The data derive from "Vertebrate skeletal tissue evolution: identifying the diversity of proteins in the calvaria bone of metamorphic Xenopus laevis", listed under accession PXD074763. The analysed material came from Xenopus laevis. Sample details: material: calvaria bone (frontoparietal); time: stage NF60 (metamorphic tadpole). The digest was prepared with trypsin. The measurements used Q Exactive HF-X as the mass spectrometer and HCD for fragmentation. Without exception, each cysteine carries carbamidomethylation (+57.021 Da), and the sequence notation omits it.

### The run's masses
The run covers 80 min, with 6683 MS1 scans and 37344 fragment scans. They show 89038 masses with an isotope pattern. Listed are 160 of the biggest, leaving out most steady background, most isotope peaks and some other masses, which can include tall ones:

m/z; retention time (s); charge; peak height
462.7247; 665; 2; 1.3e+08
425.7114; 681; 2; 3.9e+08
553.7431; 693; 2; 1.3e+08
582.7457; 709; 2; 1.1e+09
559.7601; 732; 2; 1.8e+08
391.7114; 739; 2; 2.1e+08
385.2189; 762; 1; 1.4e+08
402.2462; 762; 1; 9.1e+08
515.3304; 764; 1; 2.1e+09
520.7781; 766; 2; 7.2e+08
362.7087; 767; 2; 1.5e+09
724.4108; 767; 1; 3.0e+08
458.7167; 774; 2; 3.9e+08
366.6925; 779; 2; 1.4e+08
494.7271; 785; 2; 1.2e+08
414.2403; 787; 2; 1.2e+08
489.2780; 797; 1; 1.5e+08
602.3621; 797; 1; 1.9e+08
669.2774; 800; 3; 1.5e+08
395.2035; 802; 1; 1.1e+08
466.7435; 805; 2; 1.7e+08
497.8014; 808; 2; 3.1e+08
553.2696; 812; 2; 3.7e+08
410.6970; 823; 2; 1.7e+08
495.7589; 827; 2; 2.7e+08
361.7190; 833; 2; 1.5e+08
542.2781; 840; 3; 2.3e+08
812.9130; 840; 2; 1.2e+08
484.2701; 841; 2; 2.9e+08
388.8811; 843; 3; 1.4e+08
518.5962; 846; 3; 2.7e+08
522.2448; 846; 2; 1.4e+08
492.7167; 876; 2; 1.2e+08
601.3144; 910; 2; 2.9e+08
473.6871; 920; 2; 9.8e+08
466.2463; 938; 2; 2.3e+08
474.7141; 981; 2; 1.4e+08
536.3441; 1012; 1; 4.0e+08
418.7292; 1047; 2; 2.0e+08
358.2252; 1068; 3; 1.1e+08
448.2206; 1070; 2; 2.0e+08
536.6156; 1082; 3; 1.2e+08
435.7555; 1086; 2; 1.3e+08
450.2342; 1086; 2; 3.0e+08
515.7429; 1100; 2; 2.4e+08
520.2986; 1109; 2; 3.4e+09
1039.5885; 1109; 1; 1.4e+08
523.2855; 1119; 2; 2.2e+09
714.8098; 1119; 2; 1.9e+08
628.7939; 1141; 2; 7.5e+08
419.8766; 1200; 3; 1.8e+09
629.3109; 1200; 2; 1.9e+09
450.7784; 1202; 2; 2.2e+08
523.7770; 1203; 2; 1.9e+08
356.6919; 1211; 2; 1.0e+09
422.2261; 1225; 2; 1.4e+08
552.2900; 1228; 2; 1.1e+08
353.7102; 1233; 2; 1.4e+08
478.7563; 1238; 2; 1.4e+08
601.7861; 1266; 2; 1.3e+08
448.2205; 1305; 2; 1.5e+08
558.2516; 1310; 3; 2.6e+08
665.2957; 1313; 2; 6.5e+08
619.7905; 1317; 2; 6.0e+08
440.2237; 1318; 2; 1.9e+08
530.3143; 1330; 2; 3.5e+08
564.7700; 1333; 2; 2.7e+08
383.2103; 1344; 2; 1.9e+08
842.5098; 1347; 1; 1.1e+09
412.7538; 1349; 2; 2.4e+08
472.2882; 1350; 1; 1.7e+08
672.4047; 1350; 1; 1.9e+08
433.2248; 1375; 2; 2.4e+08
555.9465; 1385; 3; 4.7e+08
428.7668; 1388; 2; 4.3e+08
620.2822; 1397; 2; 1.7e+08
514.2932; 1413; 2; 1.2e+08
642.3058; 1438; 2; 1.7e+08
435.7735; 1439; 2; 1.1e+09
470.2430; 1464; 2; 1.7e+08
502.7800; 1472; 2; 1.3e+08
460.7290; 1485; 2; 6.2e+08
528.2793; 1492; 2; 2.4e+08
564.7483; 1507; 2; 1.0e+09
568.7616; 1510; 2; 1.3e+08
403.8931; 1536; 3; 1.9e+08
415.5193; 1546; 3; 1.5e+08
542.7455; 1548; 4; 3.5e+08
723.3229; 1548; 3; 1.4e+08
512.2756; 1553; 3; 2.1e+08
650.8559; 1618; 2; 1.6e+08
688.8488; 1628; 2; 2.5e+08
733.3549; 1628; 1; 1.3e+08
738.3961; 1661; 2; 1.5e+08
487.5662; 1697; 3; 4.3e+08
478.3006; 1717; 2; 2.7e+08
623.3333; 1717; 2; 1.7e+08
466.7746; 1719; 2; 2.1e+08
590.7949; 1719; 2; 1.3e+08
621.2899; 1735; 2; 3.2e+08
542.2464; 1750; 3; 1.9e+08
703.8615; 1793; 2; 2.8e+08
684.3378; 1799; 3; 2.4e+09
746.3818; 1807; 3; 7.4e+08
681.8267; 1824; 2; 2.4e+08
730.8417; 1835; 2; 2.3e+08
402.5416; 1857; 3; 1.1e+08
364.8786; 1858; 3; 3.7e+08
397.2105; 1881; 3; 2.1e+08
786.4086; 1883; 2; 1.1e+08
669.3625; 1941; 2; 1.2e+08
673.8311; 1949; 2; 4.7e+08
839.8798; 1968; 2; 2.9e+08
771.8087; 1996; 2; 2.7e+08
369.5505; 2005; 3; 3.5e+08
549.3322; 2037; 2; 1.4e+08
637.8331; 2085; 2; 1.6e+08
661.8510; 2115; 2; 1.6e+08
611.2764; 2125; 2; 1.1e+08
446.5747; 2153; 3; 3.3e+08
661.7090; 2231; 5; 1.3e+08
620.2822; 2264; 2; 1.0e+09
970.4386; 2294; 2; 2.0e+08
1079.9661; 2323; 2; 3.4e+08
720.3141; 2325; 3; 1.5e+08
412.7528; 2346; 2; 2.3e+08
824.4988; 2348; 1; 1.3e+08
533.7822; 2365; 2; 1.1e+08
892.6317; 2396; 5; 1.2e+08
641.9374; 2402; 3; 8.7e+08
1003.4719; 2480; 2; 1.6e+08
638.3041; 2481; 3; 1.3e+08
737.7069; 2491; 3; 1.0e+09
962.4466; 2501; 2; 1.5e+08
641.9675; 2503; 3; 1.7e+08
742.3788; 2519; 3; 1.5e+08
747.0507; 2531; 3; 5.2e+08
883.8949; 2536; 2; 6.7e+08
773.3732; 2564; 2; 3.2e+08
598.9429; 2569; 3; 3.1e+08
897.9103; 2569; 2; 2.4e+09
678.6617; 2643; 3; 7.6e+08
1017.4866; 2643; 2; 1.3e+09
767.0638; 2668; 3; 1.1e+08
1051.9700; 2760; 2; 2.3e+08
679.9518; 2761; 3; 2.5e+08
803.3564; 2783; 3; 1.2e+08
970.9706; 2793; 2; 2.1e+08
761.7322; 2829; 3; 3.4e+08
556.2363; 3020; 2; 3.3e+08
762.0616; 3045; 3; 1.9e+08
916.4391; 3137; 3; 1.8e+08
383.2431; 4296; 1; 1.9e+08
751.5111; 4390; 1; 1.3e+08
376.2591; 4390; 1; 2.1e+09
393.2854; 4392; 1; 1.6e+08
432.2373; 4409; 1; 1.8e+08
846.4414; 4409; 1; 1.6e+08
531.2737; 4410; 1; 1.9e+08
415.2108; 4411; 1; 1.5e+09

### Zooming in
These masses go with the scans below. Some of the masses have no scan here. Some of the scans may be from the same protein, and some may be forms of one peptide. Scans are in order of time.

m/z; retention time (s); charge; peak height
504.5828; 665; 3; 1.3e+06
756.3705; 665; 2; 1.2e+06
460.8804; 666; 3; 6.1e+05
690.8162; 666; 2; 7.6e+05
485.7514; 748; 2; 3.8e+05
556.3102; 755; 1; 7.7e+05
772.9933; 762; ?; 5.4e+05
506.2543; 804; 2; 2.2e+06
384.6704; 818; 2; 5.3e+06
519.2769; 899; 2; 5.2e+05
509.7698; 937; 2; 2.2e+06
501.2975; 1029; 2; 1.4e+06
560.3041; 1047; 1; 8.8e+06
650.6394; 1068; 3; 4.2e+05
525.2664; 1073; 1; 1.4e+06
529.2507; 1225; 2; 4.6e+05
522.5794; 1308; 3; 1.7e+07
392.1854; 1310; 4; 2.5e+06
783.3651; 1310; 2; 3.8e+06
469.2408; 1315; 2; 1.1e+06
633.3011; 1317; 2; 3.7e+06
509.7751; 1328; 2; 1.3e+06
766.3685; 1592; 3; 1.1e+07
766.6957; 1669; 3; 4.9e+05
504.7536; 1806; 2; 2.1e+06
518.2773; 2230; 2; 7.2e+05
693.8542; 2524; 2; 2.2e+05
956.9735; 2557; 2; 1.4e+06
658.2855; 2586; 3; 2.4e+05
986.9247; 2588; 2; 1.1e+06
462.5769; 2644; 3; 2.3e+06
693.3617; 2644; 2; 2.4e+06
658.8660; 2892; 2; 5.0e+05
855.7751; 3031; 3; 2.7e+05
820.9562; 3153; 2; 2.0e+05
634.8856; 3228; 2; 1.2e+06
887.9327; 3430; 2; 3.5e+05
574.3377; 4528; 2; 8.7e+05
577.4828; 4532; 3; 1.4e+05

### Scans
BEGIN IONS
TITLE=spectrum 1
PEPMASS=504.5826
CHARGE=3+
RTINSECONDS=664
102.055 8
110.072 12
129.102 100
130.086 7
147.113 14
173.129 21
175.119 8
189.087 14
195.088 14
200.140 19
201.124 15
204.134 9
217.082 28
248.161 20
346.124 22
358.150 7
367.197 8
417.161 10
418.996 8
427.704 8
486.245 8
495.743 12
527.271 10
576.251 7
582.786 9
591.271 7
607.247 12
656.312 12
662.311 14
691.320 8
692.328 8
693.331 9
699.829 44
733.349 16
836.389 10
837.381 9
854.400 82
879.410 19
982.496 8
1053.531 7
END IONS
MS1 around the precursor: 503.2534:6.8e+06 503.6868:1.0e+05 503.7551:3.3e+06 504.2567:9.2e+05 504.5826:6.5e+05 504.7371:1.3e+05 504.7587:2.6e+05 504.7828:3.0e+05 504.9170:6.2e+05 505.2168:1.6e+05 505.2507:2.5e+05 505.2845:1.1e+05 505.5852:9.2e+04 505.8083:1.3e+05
Interpreted peaks: y1 +K at 147.113; y2 +T at 248.161; y7 at 854.400; y7(2+) at 427.704; y8 +K at 982.496; y9 +A at 1053.531; y9(2+) at 527.271; y11(2+) +EE at 656.312; y12(2+) +S at 699.829; b2 +IS at 201.124; y1-18 at 129.102; y1-17 at 130.086; y7-18 at 836.389; y7-17 at 837.381; y10-18(2+) at 582.786; y12-17(2+) at 691.320; a2 at 173.129; int. SE-28 at 189.087; int. AK at 200.140; int. SE at 217.082; int. SEE at 346.124; int. SEEA at 417.161; int. PENHE at 607.247; E immonium at 102.055; H immonium at 110.072
Call: ISEEAKPENHETK
Estimated confidence: 0.99
Protein: Secretogranin-1 (chgb.S, A0A1L8G1P6)

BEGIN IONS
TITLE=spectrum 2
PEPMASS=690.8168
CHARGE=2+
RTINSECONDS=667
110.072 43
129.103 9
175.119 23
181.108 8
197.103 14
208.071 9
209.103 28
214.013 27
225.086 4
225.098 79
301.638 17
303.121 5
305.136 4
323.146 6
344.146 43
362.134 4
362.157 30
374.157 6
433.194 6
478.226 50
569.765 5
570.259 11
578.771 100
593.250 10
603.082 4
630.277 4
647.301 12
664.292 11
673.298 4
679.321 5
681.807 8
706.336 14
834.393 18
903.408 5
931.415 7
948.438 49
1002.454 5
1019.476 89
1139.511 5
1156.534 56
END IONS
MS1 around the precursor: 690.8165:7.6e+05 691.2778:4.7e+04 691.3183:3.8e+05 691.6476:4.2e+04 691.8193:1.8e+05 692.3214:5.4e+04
Interpreted peaks: y1 +R at 175.119; y4 +SSE at 478.226; y5 +D at 593.250; y6 +I at 706.336; y7 +Q at 834.393; y8 +N at 948.438; y9 +A at 1019.476; y10 +H at 1156.534; y10(2+) at 578.771; y11(2+) +H at 647.301; b2 +SH at 225.098; b3 +H at 362.157; b4 +A at 433.194; b8 at 903.408; y8-17 at 931.415; y9-17 at 1002.454; y10-17 at 1139.511; y10-18(2+) at 569.765; y10-17(2+) at 570.259; b3-18 at 344.146; a2 at 197.103; parent-18(2+) at 681.807; int. HA-28 at 181.108; int. HA at 209.103; int. HAN at 323.146; H immonium at 110.072
Call: SHHANQIDSSER
Estimated confidence: 0.99
Protein: Secretogranin-1 (chgb.S, A0A1L8G1P6)

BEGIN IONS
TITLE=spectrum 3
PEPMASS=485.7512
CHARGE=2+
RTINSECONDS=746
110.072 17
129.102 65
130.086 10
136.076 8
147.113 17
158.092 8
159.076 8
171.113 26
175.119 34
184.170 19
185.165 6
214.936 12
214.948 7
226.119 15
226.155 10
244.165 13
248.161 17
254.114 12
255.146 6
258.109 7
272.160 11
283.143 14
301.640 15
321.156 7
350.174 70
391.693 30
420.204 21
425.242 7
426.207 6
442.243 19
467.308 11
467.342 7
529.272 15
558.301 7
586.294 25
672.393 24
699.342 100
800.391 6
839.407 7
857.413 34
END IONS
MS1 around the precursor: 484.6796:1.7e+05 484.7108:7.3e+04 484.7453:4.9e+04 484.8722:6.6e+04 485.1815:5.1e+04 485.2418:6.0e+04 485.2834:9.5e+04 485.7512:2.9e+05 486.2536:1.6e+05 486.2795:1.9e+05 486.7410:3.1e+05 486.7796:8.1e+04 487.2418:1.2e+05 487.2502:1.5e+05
Interpreted peaks: y1 +R at 175.119; y4 +P[Oxidation]GP at 442.243; y5 +S at 529.272; y6 +G at 586.294; y7(2+) +P[Oxidation] at 350.174; y8 +T at 800.391; y9 +G at 857.413; b2 +IG at 171.113; b3 +T at 272.160; y1-17 at 158.092; y2-17 at 255.146; y8-18(2+) at 391.693; y9-18 at 839.407; y9-18(2+) at 420.204; a3 at 244.165; int. GT at 159.076; int. P[Oxidation]GS at 258.109
Call: IGTP[Oxidation]GSP[Oxidation]GPR
Estimated confidence: 0.75
Protein: Collagen alpha-1(IX) chain (LOC108720058, A0A8J0VN26), if the peptide is right

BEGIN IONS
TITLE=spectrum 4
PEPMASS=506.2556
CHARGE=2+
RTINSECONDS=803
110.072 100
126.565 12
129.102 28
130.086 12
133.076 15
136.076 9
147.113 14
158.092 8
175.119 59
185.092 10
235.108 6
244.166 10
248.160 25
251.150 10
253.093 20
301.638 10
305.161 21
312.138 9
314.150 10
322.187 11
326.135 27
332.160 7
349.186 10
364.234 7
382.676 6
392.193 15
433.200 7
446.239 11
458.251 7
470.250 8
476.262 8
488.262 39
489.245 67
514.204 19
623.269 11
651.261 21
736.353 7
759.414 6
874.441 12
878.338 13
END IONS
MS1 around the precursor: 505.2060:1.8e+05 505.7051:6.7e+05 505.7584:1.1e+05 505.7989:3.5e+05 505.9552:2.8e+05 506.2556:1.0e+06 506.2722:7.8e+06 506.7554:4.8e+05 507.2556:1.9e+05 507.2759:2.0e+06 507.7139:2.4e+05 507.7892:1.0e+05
Interpreted peaks: y1 +K at 147.113; y2 +T at 248.160; y6 at 759.414; y7 +D at 874.441; b2 +HD at 253.093; b4 +FN at 514.204; b5 +H at 651.261; b5(2+) at 326.135; b6(2+) +L at 382.676; b7(2+) +T at 433.200; y1-18 at 129.102; y1-17 at 130.086; a5 at 623.269; H immonium at 110.072
Call: HDFNHLTK
Estimated confidence: 0.99
Protein: LRRNT domain-containing protein (XELAEV_18017462mg, A0A974HSW3)

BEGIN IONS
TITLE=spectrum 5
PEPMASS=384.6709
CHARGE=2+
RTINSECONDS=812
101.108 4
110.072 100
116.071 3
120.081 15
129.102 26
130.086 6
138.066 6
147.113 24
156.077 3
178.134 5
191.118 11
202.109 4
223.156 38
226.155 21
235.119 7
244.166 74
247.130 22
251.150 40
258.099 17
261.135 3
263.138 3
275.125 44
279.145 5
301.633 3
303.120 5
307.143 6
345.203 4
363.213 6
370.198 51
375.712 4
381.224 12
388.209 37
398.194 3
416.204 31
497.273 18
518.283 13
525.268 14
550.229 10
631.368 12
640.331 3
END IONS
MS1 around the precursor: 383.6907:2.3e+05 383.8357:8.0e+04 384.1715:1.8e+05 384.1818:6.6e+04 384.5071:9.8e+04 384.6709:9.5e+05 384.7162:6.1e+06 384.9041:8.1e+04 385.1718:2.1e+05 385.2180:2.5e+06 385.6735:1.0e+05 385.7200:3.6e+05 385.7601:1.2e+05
Interpreted peaks: y1 +K at 147.113; y2 +C at 307.143; y5 +GAD at 550.229; y1-18 at 129.102; y1-17 at 130.086; a2 at 191.118; K immonium at 101.108; F immonium at 120.081
Call: AFGADCK
Estimated confidence: 0.50
Protein: Midkine-A (mdk-a, P48530), if the peptide is right

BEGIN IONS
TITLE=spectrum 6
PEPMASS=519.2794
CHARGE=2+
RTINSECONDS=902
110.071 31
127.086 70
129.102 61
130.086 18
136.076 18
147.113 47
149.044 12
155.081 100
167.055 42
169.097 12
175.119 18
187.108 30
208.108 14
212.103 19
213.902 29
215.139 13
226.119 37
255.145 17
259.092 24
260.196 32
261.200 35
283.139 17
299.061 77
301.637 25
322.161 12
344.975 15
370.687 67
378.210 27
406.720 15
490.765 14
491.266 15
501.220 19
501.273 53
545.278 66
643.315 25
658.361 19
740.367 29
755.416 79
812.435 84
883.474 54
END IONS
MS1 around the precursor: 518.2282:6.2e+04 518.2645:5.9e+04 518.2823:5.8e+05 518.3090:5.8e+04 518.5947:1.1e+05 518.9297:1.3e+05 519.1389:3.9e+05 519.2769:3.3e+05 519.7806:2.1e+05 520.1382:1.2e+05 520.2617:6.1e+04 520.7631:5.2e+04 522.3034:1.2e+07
Interpreted peaks: y1 +R at 175.119; y5 at 545.278; y6 +I at 658.361; y7 +P at 755.416; y7(2+) at 378.210; y8 +G at 812.435; y8(2+) at 406.720; y9 +A at 883.474; y10(2+) +P at 490.765; b2 +GP at 155.081; b3 +A at 226.119; b4 +G at 283.139; b3-18 at 208.108; a2 at 127.086; a4 at 255.145; int. PA at 169.097; y10(2+) iso1 at 491.266
Call: GPAGPIGQQGR
Estimated confidence: 0.99
Protein: Collagen alpha-1(IX) chain (LOC108720058, A0A8J0VN26)

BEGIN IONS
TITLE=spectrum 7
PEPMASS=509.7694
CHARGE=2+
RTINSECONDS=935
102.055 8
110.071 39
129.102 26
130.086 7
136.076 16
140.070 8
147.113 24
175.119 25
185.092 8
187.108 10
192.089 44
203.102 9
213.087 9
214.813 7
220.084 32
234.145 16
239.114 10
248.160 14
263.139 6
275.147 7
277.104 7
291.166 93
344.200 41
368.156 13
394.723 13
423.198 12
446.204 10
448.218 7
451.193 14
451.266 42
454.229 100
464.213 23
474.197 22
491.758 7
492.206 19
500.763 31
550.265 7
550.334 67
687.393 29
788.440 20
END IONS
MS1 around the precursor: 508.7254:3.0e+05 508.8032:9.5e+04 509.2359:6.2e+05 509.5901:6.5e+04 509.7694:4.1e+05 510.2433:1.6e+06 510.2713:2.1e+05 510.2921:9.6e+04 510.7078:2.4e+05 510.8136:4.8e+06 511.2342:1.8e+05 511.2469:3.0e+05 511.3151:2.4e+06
Interpreted peaks: y1 +R at 175.119; y3 +YL at 451.266; y4 +V at 550.334; y5 +H at 687.393; y5(2+) at 344.200; y6 +T at 788.440; y6(2+) at 394.723; b2-18 at 213.087; b4-18 at 451.193; b5-18 at 550.265; a1 at 102.055; a2 at 203.102; parent-18(2+) at 500.763; int. TH at 239.114; int. VY at 263.139; H immonium at 110.071; Y immonium at 136.076
Call: ETTHVYLR
Estimated confidence: 0.99
Protein: LRRNT domain-containing protein (XELAEV_18017462mg, A0A974HSW3)

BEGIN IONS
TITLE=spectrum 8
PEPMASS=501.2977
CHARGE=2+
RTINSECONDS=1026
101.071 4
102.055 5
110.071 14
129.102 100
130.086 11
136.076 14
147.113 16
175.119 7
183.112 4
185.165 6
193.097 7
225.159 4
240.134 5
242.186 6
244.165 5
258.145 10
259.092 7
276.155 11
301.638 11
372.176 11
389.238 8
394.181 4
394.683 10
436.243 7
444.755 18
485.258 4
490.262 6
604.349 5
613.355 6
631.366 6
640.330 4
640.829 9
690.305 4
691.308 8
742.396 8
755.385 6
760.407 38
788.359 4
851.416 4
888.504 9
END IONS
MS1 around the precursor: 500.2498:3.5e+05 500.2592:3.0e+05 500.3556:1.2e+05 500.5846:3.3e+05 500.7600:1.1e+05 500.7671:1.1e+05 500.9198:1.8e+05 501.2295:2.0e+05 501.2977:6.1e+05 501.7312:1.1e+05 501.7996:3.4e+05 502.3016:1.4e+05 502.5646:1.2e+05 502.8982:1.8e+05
Interpreted peaks: y1 +K at 147.113; y2 +E at 276.155; y3 +I at 389.238; y5 +EL at 631.366; y6 +E at 760.407; y7 +K at 888.504; y7(2+) at 444.755; b2 +LK at 242.186; b5 +EEL at 613.355; y1-18 at 129.102; y1-17 at 130.086; y2-18 at 258.145; y6-18 at 742.396; y7-17(2+) at 436.243; b2-17 at 225.159; int. EEL at 372.176; int. EELI at 485.258; E immonium at 102.055
Call: LKEELIEK
Estimated confidence: 0.90
Protein: Secretogranin-1 (chgb.S, A0A1L8G1P6)

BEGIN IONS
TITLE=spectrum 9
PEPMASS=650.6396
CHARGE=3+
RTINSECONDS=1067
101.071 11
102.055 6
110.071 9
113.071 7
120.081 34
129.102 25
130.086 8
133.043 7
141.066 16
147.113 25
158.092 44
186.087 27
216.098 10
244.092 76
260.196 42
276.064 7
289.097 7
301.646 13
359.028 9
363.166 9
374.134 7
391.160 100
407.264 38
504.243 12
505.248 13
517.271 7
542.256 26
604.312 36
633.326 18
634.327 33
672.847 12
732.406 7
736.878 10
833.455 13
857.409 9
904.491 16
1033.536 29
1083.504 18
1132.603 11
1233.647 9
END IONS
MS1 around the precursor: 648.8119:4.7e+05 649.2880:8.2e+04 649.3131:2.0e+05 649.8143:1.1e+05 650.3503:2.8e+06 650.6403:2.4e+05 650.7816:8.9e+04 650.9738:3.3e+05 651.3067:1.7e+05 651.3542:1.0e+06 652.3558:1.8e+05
Interpreted peaks: y1 +K at 147.113; y2 +L at 260.196; y5 +PCS at 604.312; y6 +K at 732.406; y7 +T at 833.455; y8 +A at 904.491; y9 +E at 1033.536; y9(2+) at 517.271; y10 +V at 1132.603; y11 +T at 1233.647; b2 +NA at 186.087; y1-18 at 129.102; y1-17 at 130.086; y12-17(2+) at 672.847; y13-17(2+) at 736.878; a2 at 158.092; Q immonium at 101.071; E immonium at 102.055; C(cam) immonium at 133.043
Call: NADCQQTVEATKPCSLK
Estimated confidence: 0.99
Protein: Midkine-A (mdk-a, P48530)

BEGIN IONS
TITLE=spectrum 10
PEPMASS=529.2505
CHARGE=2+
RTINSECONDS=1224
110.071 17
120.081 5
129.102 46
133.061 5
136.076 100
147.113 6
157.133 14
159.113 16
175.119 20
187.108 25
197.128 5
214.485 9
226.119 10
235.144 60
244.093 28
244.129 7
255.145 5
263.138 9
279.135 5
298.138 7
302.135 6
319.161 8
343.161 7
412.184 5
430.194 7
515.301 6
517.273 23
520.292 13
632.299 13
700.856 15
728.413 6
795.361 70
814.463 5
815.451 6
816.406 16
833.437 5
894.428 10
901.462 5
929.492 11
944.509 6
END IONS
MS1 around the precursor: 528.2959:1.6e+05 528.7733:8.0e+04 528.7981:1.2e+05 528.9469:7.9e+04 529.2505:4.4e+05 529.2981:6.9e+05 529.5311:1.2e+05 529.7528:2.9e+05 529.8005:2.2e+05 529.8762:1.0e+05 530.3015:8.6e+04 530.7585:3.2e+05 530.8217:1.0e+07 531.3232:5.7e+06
Interpreted peaks: y1 +R at 175.119; y4 +NVE at 517.273; y5 +D at 632.299; y6 +Y at 795.361; y7 +V at 894.428; b2 +YV at 263.138; a2 at 235.144; int. NVE at 343.161; Y immonium at 136.076
Call: YVYDNVER
Estimated confidence: 0.90
Protein: EF-hand domain-containing protein (XELAEV_18020855mg, A0A974D7S5)

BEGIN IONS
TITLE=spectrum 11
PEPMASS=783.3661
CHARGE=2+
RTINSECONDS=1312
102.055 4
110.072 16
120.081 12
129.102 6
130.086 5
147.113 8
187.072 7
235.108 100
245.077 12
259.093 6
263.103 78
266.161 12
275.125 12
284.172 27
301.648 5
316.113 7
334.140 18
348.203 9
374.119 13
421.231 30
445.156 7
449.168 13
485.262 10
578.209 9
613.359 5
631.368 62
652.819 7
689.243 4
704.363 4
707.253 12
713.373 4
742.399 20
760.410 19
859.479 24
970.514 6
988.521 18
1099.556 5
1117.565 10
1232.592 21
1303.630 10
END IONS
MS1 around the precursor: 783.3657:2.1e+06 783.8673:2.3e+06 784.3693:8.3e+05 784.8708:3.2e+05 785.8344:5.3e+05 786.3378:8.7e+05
Interpreted peaks: y1 +K at 147.113; y2 +H at 284.172; y3 +H at 421.231; y5 +PI at 631.368; y6 +E at 760.410; y7 +V at 859.479; y8 +E at 988.521; y9 +E at 1117.565; y10 +D at 1232.592; y11 +A at 1303.630; b2 +DF at 263.103; b3 +A at 334.140; b4 +D at 449.168; b5 +E at 578.209; b6 +E at 707.253; y1-18 at 129.102; y1-17 at 130.086; y2-18 at 266.161; y6-18 at 742.399; y8-18 at 970.514; y9-18 at 1099.556; b6-18 at 689.243; a2 at 235.108; int. AD at 187.072; int. DE at 245.077; int. EE at 259.093; int. HH at 275.125; int. ADE at 316.113; int. PIH at 348.203; int. DEE at 374.119; int. ADEE at 445.156; int. PIHH at 485.262; E immonium at 102.055; H immonium at 110.072; F immonium at 120.081
Call: DFADEEVEPIHHK
Estimated confidence: 0.99
Protein: Secretogranin-1 (chgb.S, A0A1L8G1P6)

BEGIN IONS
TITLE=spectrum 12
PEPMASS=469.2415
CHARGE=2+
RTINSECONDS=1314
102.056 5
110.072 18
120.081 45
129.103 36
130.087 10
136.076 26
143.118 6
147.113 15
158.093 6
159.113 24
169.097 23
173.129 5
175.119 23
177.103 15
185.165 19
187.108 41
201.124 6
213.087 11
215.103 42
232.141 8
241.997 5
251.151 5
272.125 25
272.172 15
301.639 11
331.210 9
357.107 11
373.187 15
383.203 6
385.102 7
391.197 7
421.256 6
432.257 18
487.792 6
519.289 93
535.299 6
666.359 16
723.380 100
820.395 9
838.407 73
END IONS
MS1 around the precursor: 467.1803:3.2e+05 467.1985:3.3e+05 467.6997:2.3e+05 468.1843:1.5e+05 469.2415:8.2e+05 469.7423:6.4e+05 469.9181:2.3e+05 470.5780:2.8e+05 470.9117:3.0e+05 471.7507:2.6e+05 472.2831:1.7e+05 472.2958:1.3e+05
Interpreted peaks: y1 +R at 175.119; y2 +G at 232.141; y3 +V at 331.210; y4 +T at 432.257; y5 +S at 519.289; y6 +F at 666.359; y7 +G at 723.380; y8 +D at 838.407; b2 +VD at 215.103; b3 +G at 272.125; y1-17 at 158.093; y8-18 at 820.395; a2 at 187.108; int. TV-28 at 173.129; int. TV at 201.124; F immonium at 120.081
Call: VDGFSTVGR
Estimated confidence: 0.99
Protein: Collagen alpha-1(IX) chain (LOC108720058, A0A8J0VN26)

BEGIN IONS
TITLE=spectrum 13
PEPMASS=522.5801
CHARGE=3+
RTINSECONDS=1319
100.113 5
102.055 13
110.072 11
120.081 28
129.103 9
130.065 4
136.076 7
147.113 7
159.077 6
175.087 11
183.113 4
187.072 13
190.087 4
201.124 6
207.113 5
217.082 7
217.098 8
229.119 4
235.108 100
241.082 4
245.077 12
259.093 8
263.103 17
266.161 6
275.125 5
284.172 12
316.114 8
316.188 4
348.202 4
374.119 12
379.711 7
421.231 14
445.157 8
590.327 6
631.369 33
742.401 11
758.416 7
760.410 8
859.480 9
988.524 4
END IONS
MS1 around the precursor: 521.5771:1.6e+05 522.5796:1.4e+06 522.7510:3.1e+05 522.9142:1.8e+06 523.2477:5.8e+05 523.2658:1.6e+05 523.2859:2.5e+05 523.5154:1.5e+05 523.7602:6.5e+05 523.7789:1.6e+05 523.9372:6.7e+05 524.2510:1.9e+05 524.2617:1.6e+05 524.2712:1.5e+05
The same neutral mass as scan 11, at another charge and at about the same time. Recurring here: that scan's b2, y1, y2, y3, y5, y6, y7 and y8.
Interpreted peaks: y1 +K at 147.113; y2 +H at 284.172; y3 +H at 421.231; y5 +PI at 631.369; y5(2+) at 316.188; y6 +E at 760.410; y7 +V at 859.480; y8 +E at 988.524; b2 +DF at 263.103; y1-18 at 129.103; y2-18 at 266.161; y6-18 at 742.401; a2 at 235.108; int. AD-28 at 159.077; int. AD at 187.072; int. EV-28 at 201.124; int. DE-28 at 217.082; int. EV at 229.119; int. EE-18 at 241.082; int. DE at 245.077; int. EE at 259.093; int. HH at 275.125; int. ADE at 316.114; int. PIH at 348.202; int. DEE at 374.119; int. ADEE at 445.157; E immonium at 102.055; H immonium at 110.072; F immonium at 120.081
Call: DFADEEVEPIHHK
Estimated confidence: 0.99
Protein: Secretogranin-1 (chgb.S, A0A1L8G1P6)

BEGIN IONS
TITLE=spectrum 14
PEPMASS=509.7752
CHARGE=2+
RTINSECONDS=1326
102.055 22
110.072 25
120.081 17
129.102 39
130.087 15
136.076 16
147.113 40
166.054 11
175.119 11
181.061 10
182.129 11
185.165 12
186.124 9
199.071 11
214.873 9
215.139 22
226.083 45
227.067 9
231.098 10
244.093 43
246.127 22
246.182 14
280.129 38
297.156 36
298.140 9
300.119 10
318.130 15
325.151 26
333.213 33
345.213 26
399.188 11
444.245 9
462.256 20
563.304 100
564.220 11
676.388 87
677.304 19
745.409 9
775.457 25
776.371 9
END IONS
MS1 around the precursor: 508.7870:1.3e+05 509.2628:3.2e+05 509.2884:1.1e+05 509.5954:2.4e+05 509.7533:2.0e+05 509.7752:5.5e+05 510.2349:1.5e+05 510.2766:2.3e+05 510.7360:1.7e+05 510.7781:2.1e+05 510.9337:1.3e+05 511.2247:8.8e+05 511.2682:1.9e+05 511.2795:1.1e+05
Interpreted peaks: y1 +K at 147.113; y2 +V at 246.182; y3 +S at 333.213; y4 +E at 462.256; y5 +T at 563.304; y6 +L at 676.388; y7 +V at 775.457; b2 +EN at 244.093; y1-18 at 129.102; y1-17 at 130.087; y4-18 at 444.245; b2-18 at 226.083; b2-17 at 227.067; b3-18 at 325.151; a1 at 102.055; int. LT at 215.139; int. TE at 231.098; int. TES-18 at 300.119; int. TES at 318.130
Call: ENVLTESVK
Estimated confidence: 0.99
Protein: Uncharacterized protein (vgf.L, A0A974DG70)

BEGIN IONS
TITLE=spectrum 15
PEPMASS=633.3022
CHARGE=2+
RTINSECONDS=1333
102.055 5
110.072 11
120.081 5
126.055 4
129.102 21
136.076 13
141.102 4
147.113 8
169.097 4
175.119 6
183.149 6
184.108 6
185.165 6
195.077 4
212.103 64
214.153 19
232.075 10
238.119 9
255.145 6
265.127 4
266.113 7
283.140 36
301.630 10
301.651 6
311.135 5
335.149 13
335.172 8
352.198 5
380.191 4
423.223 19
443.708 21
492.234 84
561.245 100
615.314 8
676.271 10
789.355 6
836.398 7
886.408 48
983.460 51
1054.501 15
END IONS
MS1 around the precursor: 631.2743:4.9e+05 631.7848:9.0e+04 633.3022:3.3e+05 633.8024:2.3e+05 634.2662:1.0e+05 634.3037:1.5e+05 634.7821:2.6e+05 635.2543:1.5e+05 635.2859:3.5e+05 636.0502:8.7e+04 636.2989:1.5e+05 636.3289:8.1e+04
Interpreted peaks: y1 +R at 175.119; y2 +C at 335.149; y4 +PE at 561.245; y5 +D at 676.271; y6 +I at 789.355; y7 +P at 886.408; y7(2+) at 443.708; y8 +P at 983.460; y8(2+) at 492.234; y9 +A at 1054.501; b2 +PN at 212.103; b3 +A at 283.140; b4 +P at 380.191; b2-17 at 195.077; b3-18 at 265.127; b3-17 at 266.113; a2 at 184.108; a3 at 255.145; a4 at 352.198; int. AP-28 at 141.102; int. AP at 169.097; int. PPID at 423.223; E immonium at 102.055
Call: PNAPPIDPECR
Estimated confidence: 0.99
Protein: Secretogranin-1 (chgb.S, A0A1L8G1P6)

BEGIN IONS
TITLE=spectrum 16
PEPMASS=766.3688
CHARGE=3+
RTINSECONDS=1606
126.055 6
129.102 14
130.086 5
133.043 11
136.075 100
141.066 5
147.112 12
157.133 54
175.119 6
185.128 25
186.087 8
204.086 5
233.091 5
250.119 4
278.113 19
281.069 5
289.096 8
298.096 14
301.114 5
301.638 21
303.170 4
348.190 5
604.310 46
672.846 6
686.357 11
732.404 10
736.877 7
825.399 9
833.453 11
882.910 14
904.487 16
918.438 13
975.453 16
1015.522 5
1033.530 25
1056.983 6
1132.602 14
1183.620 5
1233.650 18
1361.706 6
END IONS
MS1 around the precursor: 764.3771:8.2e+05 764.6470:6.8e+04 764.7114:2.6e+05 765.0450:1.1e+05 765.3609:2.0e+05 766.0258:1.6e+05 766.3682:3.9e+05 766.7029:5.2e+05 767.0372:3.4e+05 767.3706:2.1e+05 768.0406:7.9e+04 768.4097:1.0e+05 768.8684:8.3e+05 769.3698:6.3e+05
Compared with scan 9, this peptide measures about 347.19 Da heavier. Recurring here: that scan's y1, y5, y6, y7, y8, y9, y10 and y11.
Interpreted peaks: y1 +K at 147.112; y5 at 604.310; y6 +K at 732.404; y7 +T at 833.453; y8 +A at 904.487; y9 +E at 1033.530; y10 +V at 1132.602; y11 +T at 1233.650; y12 +Q at 1361.706; y14(2+) +CQ at 825.399; y15(2+) +D at 882.910; y16(2+) +A at 918.438; y17(2+) +N at 975.453; y18(2+) +Y at 1056.983; b2 +AL at 185.128; b3 +Y at 348.190; y1-18 at 129.102; y1-17 at 130.086; y9-18 at 1015.522; y12-17(2+) at 672.846; y13-17(2+) at 736.877; a2 at 157.133; int. NA at 186.087; int. YN-28 at 250.119; int. YN at 278.113; int. CQ at 289.096; int. NAD at 301.114; C(cam) immonium at 133.043; Y immonium at 136.075
Call: ALYNADCQQTVEATKPCSLK
Estimated confidence: 0.99
Protein: Midkine-A (mdk-a, P48530)

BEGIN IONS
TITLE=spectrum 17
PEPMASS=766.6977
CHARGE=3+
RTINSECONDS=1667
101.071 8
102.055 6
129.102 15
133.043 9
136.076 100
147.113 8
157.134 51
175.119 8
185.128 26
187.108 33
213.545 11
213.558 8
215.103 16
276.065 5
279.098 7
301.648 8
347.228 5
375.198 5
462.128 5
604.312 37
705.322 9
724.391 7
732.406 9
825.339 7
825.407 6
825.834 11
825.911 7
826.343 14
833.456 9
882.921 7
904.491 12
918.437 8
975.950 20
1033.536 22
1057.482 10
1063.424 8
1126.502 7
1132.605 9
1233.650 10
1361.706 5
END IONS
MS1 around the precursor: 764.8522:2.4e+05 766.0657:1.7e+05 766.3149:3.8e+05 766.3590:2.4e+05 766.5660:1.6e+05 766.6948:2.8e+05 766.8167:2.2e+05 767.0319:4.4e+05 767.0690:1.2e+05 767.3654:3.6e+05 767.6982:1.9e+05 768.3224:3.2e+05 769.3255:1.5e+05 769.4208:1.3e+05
Compared with scan 16, the neutral mass is about 0.99 Da heavier. Shared peaks include that scan's y8, y9, y10, y11, y12, y14(2+), y15(2+) and y16(2+). Moved by the same mass, divided by the ion's charge: that scan's y17(2+) to 975.950, y18(2+) to 1057.482.
Interpreted peaks: y1 +K at 147.113; y3 +SL at 347.228; y5 +PC at 604.312; y6 +K at 732.406; y7 +T at 833.456; y8 +A at 904.491; y9 +E at 1033.536; y10 +V at 1132.605; y11 +T at 1233.650; y12 +Q at 1361.706; y14(2+) +CQ at 825.407; y15(2+) +D at 882.921; y16(2+) +A at 918.437; y17(2+) +N[Deamidated] at 975.950; y18(2+) +Y at 1057.482; y18(3+) at 705.322; b2 +AL at 185.128; y1-18 at 129.102; a2 at 157.134; int. DC at 276.065; int. YN[Deamidated] at 279.098; int. N[Deamidated]ADC at 462.128; Q immonium at 101.071; E immonium at 102.055; C(cam) immonium at 133.043; Y immonium at 136.076; y14(2+) iso1 at 825.911
Call: ALYN[Deamidated]ADCQQTVEATKPCSLK
Estimated confidence: 0.99
Protein: Midkine-A (mdk-a, P48530)

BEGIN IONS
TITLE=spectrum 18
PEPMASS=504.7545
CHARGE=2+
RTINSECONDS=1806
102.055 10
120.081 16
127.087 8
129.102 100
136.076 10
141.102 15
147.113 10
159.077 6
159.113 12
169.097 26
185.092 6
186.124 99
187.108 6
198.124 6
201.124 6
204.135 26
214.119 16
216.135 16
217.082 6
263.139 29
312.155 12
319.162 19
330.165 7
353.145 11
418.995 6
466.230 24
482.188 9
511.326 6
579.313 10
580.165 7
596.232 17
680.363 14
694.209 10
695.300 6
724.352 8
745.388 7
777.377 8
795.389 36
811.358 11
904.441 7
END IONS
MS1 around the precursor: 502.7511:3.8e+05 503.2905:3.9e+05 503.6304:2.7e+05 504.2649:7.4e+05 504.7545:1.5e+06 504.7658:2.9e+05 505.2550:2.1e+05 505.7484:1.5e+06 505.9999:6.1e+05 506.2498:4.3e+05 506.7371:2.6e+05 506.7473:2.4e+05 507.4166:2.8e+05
Interpreted peaks: y1 +K at 147.113; y2 +G at 204.135; y3 +D at 319.162; y4 +F at 466.230; y5 +L at 579.313; y6 +T at 680.363; y7 +D at 795.389; b2 +NV at 214.119; y1-18 at 129.102; y2-17 at 187.108; y7-18 at 777.377; a2 at 186.124; int. DT at 217.082; int. DTL-18 at 312.155; int. DTL at 330.165; F immonium at 120.081
Call: NVDTLFDGK
Estimated confidence: 0.99
Protein: Collagen alpha-1(IX) chain (LOC108720058, A0A8J0VN26)

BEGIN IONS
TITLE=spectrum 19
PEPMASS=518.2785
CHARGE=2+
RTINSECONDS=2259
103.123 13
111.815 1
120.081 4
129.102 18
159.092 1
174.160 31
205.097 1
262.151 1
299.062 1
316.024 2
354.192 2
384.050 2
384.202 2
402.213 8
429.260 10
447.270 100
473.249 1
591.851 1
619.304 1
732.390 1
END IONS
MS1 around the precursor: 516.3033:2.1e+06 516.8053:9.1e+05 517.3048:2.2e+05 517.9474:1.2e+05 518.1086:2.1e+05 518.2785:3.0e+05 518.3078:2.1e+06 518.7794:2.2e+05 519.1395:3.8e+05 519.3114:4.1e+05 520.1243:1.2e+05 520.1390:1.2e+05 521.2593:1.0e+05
Interpreted peaks: y2 +SR at 262.151; y5 +LED at 619.304; y6 +L at 732.390; b2 +GF at 205.097; F immonium at 120.081
Call: GFVLLEDSR
Estimated confidence: 0.90
Protein: MBL associated serine protease 2 S homeolog isoform X1 (masp2.S, A0A1L8FF99)

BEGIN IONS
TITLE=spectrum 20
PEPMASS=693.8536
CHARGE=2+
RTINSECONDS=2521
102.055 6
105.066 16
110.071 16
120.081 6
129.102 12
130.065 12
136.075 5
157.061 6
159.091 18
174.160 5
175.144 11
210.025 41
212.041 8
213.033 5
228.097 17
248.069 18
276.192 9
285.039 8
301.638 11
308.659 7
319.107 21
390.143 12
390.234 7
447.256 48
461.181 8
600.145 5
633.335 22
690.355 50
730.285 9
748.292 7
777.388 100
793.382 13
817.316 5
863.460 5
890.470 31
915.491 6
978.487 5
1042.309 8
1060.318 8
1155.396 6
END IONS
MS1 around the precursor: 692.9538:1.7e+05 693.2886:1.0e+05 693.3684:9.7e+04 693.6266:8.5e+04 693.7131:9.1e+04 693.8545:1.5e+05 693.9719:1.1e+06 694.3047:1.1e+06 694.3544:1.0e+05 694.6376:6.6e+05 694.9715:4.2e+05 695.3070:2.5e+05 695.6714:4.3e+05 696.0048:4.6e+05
Interpreted peaks: y7 at 863.460; y8 +N[Deamidated] at 978.487; E immonium at 102.055; H immonium at 110.071; F immonium at 120.081
Call: HSALN[Deamidated]AFEDLIR
Estimated confidence: 0.55
Protein: Secretogranin-1 (chgb.S, A0A1L8G1P6), if the peptide is right

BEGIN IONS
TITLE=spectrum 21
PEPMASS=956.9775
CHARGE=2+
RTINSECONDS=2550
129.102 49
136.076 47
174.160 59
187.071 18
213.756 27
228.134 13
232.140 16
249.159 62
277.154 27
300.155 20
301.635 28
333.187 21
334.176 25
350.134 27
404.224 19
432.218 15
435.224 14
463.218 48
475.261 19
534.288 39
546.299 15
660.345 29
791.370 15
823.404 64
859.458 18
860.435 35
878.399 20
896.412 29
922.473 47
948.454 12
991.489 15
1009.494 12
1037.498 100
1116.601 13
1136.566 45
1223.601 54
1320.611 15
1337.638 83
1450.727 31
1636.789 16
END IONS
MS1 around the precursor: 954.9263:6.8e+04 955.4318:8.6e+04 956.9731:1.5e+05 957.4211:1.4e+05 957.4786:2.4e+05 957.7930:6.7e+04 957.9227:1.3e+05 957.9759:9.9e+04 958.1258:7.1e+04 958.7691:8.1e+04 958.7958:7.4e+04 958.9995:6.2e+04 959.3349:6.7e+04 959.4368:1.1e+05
Interpreted peaks: y2 +GR at 232.140; y3 +T at 333.187; y4 +A at 404.224; y5 +A at 475.261; y6 +A at 546.299; y7 +N at 660.345; y8 +Y at 823.404; y9 +V at 922.473; y10 +D at 1037.498; y11 +V at 1136.566; y12 +S at 1223.601; y13 +N at 1337.638; y14 +L at 1450.727; y16 +GE at 1636.789; b2 +LY at 277.154; b3 +G at 334.176; b4 +E at 463.218; y13-17 at 1320.611; a2 at 249.159; a4 at 435.224; parent-17(2+) at 948.454; int. GE at 187.071; int. LN at 228.134; int. GEL at 300.155; int. YGE at 350.134; Y immonium at 136.076
Call: LYGELNSVDVYNAAATGR
Estimated confidence: 0.99
Protein: Collagen alpha-1(IX) chain (LOC108720058, A0A8J0VN26)

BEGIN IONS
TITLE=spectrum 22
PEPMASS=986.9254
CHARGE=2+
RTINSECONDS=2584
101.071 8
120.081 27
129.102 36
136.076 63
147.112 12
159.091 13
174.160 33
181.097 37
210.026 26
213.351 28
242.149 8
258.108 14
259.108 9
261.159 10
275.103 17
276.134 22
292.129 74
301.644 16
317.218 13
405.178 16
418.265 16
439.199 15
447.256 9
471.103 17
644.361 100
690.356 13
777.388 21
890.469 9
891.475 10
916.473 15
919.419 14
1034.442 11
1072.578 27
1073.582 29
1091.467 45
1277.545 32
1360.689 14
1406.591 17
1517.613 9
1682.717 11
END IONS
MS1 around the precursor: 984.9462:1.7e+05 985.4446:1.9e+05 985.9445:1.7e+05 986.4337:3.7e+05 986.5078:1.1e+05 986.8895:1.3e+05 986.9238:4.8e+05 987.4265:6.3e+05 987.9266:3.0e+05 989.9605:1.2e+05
Interpreted peaks: y1 +K at 147.112; y3 +GL at 317.218; y4 +T at 418.265; y6 +PE at 644.361; y8 +CD at 919.419; y9 +D at 1034.442; y10 +G at 1091.467; y11 +W at 1277.545; y12 +E at 1406.591; b2 +YQ at 292.129; b3 +F at 439.199; y1-18 at 129.102; y13-17 at 1517.613; b2-17 at 275.103; int. QE at 258.108; int. QF at 276.134; int. FQE at 405.178; Q immonium at 101.071; F immonium at 120.081; Y immonium at 136.076; W immonium at 159.091
Call: YQFQEWGDCDPETGLK
Estimated confidence: 0.99
Protein: Pleiotrophin-B (ptn-b, P48533)

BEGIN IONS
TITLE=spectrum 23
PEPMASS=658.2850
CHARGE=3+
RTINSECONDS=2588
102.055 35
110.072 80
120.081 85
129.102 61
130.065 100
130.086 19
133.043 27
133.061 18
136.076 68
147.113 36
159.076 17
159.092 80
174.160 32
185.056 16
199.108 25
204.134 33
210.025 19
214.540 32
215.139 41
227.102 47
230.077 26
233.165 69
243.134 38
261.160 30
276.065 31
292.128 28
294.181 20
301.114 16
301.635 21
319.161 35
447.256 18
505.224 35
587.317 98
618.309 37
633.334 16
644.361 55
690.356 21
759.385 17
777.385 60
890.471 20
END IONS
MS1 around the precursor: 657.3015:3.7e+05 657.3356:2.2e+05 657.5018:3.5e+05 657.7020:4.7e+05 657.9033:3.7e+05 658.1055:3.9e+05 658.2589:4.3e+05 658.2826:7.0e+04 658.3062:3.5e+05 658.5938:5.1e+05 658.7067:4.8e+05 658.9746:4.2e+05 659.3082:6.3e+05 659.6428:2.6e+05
The same neutral mass as scan 22, in a different charge state and at about the same time. Recurring here: scan 22's b2, y1 and y6.
Interpreted peaks: y1 +K at 147.113; y6 at 644.361; y7 +D at 759.385; b2 +YQ at 292.128; y1-18 at 129.102; y1-17 at 130.086; E immonium at 102.055; F immonium at 120.081; C(cam) immonium at 133.043; Y immonium at 136.076; W immonium at 159.092
Call: YQFQEWGDCDPETGLK
Estimated confidence: 0.90
Protein: Pleiotrophin-B (ptn-b, P48533)

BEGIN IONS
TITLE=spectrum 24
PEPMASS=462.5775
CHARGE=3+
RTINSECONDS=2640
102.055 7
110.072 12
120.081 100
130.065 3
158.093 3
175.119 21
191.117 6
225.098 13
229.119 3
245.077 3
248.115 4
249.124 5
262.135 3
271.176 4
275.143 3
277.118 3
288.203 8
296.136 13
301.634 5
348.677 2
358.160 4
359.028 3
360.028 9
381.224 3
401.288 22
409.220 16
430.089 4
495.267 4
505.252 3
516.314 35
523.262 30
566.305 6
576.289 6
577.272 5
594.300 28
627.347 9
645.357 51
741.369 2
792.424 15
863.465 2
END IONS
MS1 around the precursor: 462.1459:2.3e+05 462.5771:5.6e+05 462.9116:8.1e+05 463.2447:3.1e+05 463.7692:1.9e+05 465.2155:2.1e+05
Interpreted peaks: y1 +R at 175.119; y2 +I at 288.203; y3 +L at 401.288; y4 +D at 516.314; y5 +E at 645.357; y6 +F at 792.424; y7 +A at 863.465; b2 +HS at 225.098; b3 +A at 296.136; b4 +L at 409.220; b5 +N at 523.262; b5(2+) at 262.135; b6 +A at 594.300; b7 +F at 741.369; y1-17 at 158.093; y2-17 at 271.176; y5-18 at 627.347; b5-18 at 505.252; b6-18 at 576.289; b6-17 at 577.272; a4 at 381.224; a5 at 495.267; a6 at 566.305; int. DL at 229.119; int. ED at 245.077; int. FE-28 at 249.124; int. FE at 277.118; int. EDL at 358.160; E immonium at 102.055; H immonium at 110.072; F immonium at 120.081
Call: HSALNAFEDLIR
Estimated confidence: 0.99
Protein: Secretogranin-1 (chgb.S, A0A1L8G1P6)

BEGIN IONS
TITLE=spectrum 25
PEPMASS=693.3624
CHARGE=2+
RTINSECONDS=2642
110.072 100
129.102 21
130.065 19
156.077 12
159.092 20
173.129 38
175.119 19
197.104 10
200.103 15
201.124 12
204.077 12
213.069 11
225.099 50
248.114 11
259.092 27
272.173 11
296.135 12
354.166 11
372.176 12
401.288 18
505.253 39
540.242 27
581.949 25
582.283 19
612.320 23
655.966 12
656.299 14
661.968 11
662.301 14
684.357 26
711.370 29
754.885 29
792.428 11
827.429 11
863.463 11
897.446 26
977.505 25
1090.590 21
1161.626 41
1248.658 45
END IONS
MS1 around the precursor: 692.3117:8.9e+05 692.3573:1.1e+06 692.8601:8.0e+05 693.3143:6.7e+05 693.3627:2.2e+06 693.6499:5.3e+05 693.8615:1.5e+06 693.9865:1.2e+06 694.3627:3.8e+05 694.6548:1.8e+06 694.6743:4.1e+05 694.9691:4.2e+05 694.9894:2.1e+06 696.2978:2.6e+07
The same neutral mass as scan 24, in a different charge state and at about the same time. Shared peaks include that scan's b2, b3, y1, y3, y6 and y7.
Interpreted peaks: y1 +R at 175.119; y3 +LI at 401.288; y6 +FED at 792.428; y7 +A at 863.463; y8 +N at 977.505; y9 +L at 1090.590; y10 +A at 1161.626; y11 +S at 1248.658; b2 +HS at 225.099; b3 +A at 296.135; b5-18 at 505.253; a2 at 197.104; parent-18(2+) at 684.357; H immonium at 110.072
Call: HSALNAFEDLIR
Estimated confidence: 0.99
Protein: Secretogranin-1 (chgb.S, A0A1L8G1P6)

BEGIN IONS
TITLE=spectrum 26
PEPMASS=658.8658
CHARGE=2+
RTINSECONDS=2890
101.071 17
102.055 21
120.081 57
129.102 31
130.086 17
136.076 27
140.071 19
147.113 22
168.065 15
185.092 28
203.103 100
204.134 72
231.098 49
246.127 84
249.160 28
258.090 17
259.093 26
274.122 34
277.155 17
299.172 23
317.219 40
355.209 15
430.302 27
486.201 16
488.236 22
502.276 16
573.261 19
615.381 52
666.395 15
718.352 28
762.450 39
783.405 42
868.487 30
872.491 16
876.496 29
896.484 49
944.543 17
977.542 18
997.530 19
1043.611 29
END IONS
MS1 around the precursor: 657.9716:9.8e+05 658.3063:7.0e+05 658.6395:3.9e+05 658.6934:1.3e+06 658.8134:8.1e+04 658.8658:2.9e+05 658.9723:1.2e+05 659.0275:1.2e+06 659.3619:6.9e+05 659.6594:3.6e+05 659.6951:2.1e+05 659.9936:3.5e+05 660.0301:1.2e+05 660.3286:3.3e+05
Interpreted peaks: y1 +K at 147.113; y9 at 944.543; y10 +V at 1043.611; b2 +CI at 274.122; y1-18 at 129.102; y1-17 at 130.086; b7-18 at 783.405; a2 at 246.127; E immonium at 102.055
Call: CIVEVLSNALAK
Estimated confidence: 0.55
Protein: Secretogranin-1 (chgb.S, A0A1L8G1P6), if the peptide is right

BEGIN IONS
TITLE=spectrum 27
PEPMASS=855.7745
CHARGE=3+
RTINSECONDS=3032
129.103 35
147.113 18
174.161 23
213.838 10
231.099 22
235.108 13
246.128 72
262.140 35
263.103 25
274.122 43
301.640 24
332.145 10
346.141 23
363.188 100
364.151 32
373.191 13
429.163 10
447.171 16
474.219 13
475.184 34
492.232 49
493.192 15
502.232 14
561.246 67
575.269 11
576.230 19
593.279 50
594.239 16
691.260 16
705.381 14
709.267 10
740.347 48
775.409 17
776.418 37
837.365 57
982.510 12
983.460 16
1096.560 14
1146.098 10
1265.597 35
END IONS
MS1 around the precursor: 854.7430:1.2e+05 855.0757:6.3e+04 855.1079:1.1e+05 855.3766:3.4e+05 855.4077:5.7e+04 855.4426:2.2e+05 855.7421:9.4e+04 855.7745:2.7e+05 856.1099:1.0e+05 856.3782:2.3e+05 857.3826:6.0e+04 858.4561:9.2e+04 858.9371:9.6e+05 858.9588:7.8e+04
Interpreted peaks: y4 at 561.246; y8 at 983.460; y8(2+) at 492.232; y11 +PNA at 1265.597; b2 +CI at 274.122; b3 +V at 373.191; b4 +E at 502.232; y3-17 at 447.171; a2 at 246.128
Call: CIVEVLSNALAKPNAPPIDPECR with an M+2 precursor
Estimated confidence: 0.85
Next best: CIVEVLSN[Deamidated]ALAKPNAPPIDPECR with an M+1 precursor (0.05)
Either deamidation, or the instrument picked a heavier isotope.
Protein: Secretogranin-1 (chgb.S, A0A1L8G1P6)

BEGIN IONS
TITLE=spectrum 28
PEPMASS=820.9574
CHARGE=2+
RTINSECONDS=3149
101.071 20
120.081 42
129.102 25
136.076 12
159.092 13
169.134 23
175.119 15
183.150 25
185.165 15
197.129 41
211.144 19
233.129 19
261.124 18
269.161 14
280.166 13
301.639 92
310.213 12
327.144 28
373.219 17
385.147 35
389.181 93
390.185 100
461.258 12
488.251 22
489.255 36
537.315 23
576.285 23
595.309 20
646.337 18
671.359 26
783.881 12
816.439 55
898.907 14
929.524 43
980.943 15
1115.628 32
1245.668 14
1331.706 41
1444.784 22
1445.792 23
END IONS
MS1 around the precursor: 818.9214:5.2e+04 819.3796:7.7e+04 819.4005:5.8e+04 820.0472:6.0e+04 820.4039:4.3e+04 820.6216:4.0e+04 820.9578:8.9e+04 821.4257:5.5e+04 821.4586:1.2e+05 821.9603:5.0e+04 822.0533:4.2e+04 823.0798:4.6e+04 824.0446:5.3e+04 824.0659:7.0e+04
Interpreted peaks: y1 +R at 175.119; y3 +PT at 373.219; y5 +CL at 646.337; y7 +GI at 816.439; y8 +L at 929.524; y10 +SV at 1115.628; y12 +SE at 1331.706; y13 +L at 1444.784; b2 +VP at 197.129; b3 +L at 310.213; b6-18 at 595.309; a2 at 169.134; y13 iso1 at 1445.792
Call: VPLSESVLGICLPTR
Estimated confidence: 0.99
Protein: MBL associated serine protease 2 S homeolog isoform X1 (masp2.S, A0A1L8FF99)

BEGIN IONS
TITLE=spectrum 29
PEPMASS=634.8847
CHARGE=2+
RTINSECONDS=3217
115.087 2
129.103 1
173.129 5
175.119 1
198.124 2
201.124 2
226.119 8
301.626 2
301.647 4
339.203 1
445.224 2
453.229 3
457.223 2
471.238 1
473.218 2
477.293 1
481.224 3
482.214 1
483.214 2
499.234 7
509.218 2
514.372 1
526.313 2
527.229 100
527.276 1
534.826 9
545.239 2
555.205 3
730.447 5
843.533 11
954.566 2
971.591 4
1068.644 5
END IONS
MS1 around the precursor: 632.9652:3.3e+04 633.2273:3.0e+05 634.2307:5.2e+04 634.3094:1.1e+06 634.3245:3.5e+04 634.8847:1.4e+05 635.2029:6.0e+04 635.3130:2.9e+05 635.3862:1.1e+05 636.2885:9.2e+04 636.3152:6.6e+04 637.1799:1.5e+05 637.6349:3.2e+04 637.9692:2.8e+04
Interpreted peaks: y1 +R at 175.119; y4 +LIL at 514.372; y6 +SE at 730.447; y7 +L at 843.533; y8 +Q at 971.591; y9 +P at 1068.644; y9(2+) at 534.826; b2 +SL at 201.124; y8-17 at 954.566; y8-18(2+) at 477.293; y9-17(2+) at 526.313; a2 at 173.129; int. LPQ at 339.203
Call: SLPQLSELILR
Estimated confidence: 0.99
Protein: LRRNT domain-containing protein (XELAEV_18017462mg, A0A974HSW3)

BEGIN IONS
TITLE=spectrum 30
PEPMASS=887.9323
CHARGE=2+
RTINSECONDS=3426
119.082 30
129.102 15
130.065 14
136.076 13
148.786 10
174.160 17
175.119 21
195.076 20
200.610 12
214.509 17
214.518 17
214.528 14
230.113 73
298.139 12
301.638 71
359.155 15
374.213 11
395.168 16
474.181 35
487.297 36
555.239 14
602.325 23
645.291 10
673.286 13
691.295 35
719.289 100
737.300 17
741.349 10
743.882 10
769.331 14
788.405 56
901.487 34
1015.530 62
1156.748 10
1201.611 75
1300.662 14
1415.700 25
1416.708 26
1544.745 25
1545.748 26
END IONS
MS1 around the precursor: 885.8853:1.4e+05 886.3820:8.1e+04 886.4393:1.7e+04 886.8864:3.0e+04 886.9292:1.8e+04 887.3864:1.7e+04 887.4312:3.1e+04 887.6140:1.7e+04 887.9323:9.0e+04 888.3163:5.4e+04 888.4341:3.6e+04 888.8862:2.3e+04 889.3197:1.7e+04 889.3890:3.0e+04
Interpreted peaks: y1 +R at 175.119; y3 +QA at 374.213; y4 +L at 487.297; y5 +D at 602.325; y6 +W at 788.405; y7 +L at 901.487; y8 +N at 1015.530; y9 +W at 1201.611; y11 +DV at 1415.700; y12 +E at 1544.745; b2 +TQ at 230.113; b3 +E at 359.155; b4 +D at 474.181; b5-18 at 555.239; y11 iso1 at 1416.708; y12 iso1 at 1545.748
Call: TQEDVWNLWDLQAR with an M+1 precursor
Estimated confidence: 0.99
Protein: Collagen alpha-1(IX) chain (LOC108720058, A0A8J0VN26)

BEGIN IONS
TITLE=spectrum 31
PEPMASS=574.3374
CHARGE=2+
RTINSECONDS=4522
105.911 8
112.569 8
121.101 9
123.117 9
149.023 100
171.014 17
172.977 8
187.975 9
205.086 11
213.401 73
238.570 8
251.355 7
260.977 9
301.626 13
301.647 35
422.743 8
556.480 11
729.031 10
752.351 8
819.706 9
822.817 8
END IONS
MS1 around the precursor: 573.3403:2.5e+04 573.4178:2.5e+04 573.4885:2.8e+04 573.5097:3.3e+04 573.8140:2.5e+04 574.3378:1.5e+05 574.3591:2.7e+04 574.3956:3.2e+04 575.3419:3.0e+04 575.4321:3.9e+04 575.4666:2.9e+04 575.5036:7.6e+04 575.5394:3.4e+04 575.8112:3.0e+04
Interpreted peaks: none made
Call: not identified

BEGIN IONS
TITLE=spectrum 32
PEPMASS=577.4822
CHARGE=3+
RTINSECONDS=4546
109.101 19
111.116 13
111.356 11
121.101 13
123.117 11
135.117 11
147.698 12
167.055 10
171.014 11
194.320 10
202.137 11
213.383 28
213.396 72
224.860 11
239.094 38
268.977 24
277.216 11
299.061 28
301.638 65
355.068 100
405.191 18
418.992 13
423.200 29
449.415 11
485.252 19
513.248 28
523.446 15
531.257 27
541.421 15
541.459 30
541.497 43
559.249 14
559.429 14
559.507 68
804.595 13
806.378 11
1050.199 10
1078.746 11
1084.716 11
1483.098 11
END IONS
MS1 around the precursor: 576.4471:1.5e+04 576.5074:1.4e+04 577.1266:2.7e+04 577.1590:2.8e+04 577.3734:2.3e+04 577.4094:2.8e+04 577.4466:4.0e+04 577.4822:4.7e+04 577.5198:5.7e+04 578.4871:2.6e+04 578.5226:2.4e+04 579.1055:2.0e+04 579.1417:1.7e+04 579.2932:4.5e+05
Interpreted peaks: none made
Call: no confident match

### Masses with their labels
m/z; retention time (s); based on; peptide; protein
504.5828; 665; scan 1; ISEEAKPENHETK; chgb.S
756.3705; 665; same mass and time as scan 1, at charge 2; ISEEAKPENHETK; chgb.S
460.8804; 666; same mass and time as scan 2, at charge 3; SHHANQIDSSER; chgb.S
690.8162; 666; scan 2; SHHANQIDSSER; chgb.S
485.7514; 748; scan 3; IGTP[Oxidation]GSP[Oxidation]GPR (uncertain); Collagen alpha-1(IX) chain (A0A8J0VN26), if the peptide is right
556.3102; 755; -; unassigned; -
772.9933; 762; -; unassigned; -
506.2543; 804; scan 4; HDFNHLTK; LRRNT domain-containing protein (A0A974HSW3)
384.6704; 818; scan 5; AFGADCK (uncertain); mdk-a, if the peptide is right
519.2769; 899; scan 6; GPAGPIGQQGR; Collagen alpha-1(IX) chain (A0A8J0VN26)
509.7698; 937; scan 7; ETTHVYLR; LRRNT domain-containing protein (A0A974HSW3)
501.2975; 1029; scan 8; LKEELIEK; chgb.S
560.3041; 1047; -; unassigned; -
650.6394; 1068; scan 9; NADCQQTVEATKPCSLK; mdk-a
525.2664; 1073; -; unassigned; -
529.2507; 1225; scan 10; YVYDNVER; EF-hand domain-containing protein (A0A974D7S5)
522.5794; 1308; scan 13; DFADEEVEPIHHK; chgb.S
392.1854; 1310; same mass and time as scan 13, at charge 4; DFADEEVEPIHHK; chgb.S
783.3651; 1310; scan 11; DFADEEVEPIHHK; chgb.S
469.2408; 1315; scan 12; VDGFSTVGR; Collagen alpha-1(IX) chain (A0A8J0VN26)
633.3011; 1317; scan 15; PNAPPIDPECR; chgb.S
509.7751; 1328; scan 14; ENVLTESVK; vgf.L
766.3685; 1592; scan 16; ALYNADCQQTVEATKPCSLK; mdk-a
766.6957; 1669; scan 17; ALYN[Deamidated]ADCQQTVEATKPCSLK; mdk-a
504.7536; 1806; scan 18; NVDTLFDGK; Collagen alpha-1(IX) chain (A0A8J0VN26)
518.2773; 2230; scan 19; GFVLLEDSR; masp2.S
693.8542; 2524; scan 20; HSALN[Deamidated]AFEDLIR (uncertain); chgb.S, if the peptide is right
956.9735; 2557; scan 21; LYGELNSVDVYNAAATGR; Collagen alpha-1(IX) chain (A0A8J0VN26)
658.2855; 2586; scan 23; YQFQEWGDCDPETGLK; ptn-b
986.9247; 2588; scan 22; YQFQEWGDCDPETGLK; ptn-b
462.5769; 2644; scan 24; HSALNAFEDLIR; chgb.S
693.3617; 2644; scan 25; HSALNAFEDLIR; chgb.S
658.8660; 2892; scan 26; CIVEVLSNALAK (uncertain); chgb.S, if the peptide is right
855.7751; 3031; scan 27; CIVEVLSNALAKPNAPPIDPECR with an M+2 precursor; chgb.S
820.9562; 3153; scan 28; VPLSESVLGICLPTR; masp2.S
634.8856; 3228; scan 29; SLPQLSELILR; LRRNT domain-containing protein (A0A974HSW3)
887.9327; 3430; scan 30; TQEDVWNLWDLQAR with an M+1 precursor; Collagen alpha-1(IX) chain (A0A8J0VN26)
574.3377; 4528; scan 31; unassigned; -
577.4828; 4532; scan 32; unassigned; -

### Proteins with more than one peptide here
- Scans 1, 2, 8, 11, 13, 15, 24, 25 and 27: 7 peptides of Secretogranin-1 (chgb.S, A0A1L8G1P6). These scans cover residues 40-62, 101-113, 154-166, 278-289, 297-308 and 407-414 of its 650 residues. Scans 20 and 26 may belong here too.
- Scans 4, 7 and 29: 3 peptides of LRRNT domain-containing protein (XELAEV_18017462mg, A0A974HSW3). These scans cover residues 140-147, 157-164 and 185-195 of its 318 residues.
- Scans 6, 12, 18, 21 and 30: 5 peptides of Collagen alpha-1(IX) chain (LOC108720058, A0A8J0VN26). These scans cover residues 222-235, 245-262, 270-278, 313-321 and 674-684 of its 898 residues. Scan 3 may belong here too.
- Scans 9, 16 and 17: 2 peptides of Midkine-A (mdk-a, P48530). These scans cover residues 109-128 of its 142 residues. Scan 5 may belong here too.
- Scans 19 and 28: 2 peptides of MBL associated serine protease 2 S homeolog isoform X1 (masp2.S, A0A1L8FF99). These scans cover residues 332-340 and 543-557 of its 689 residues.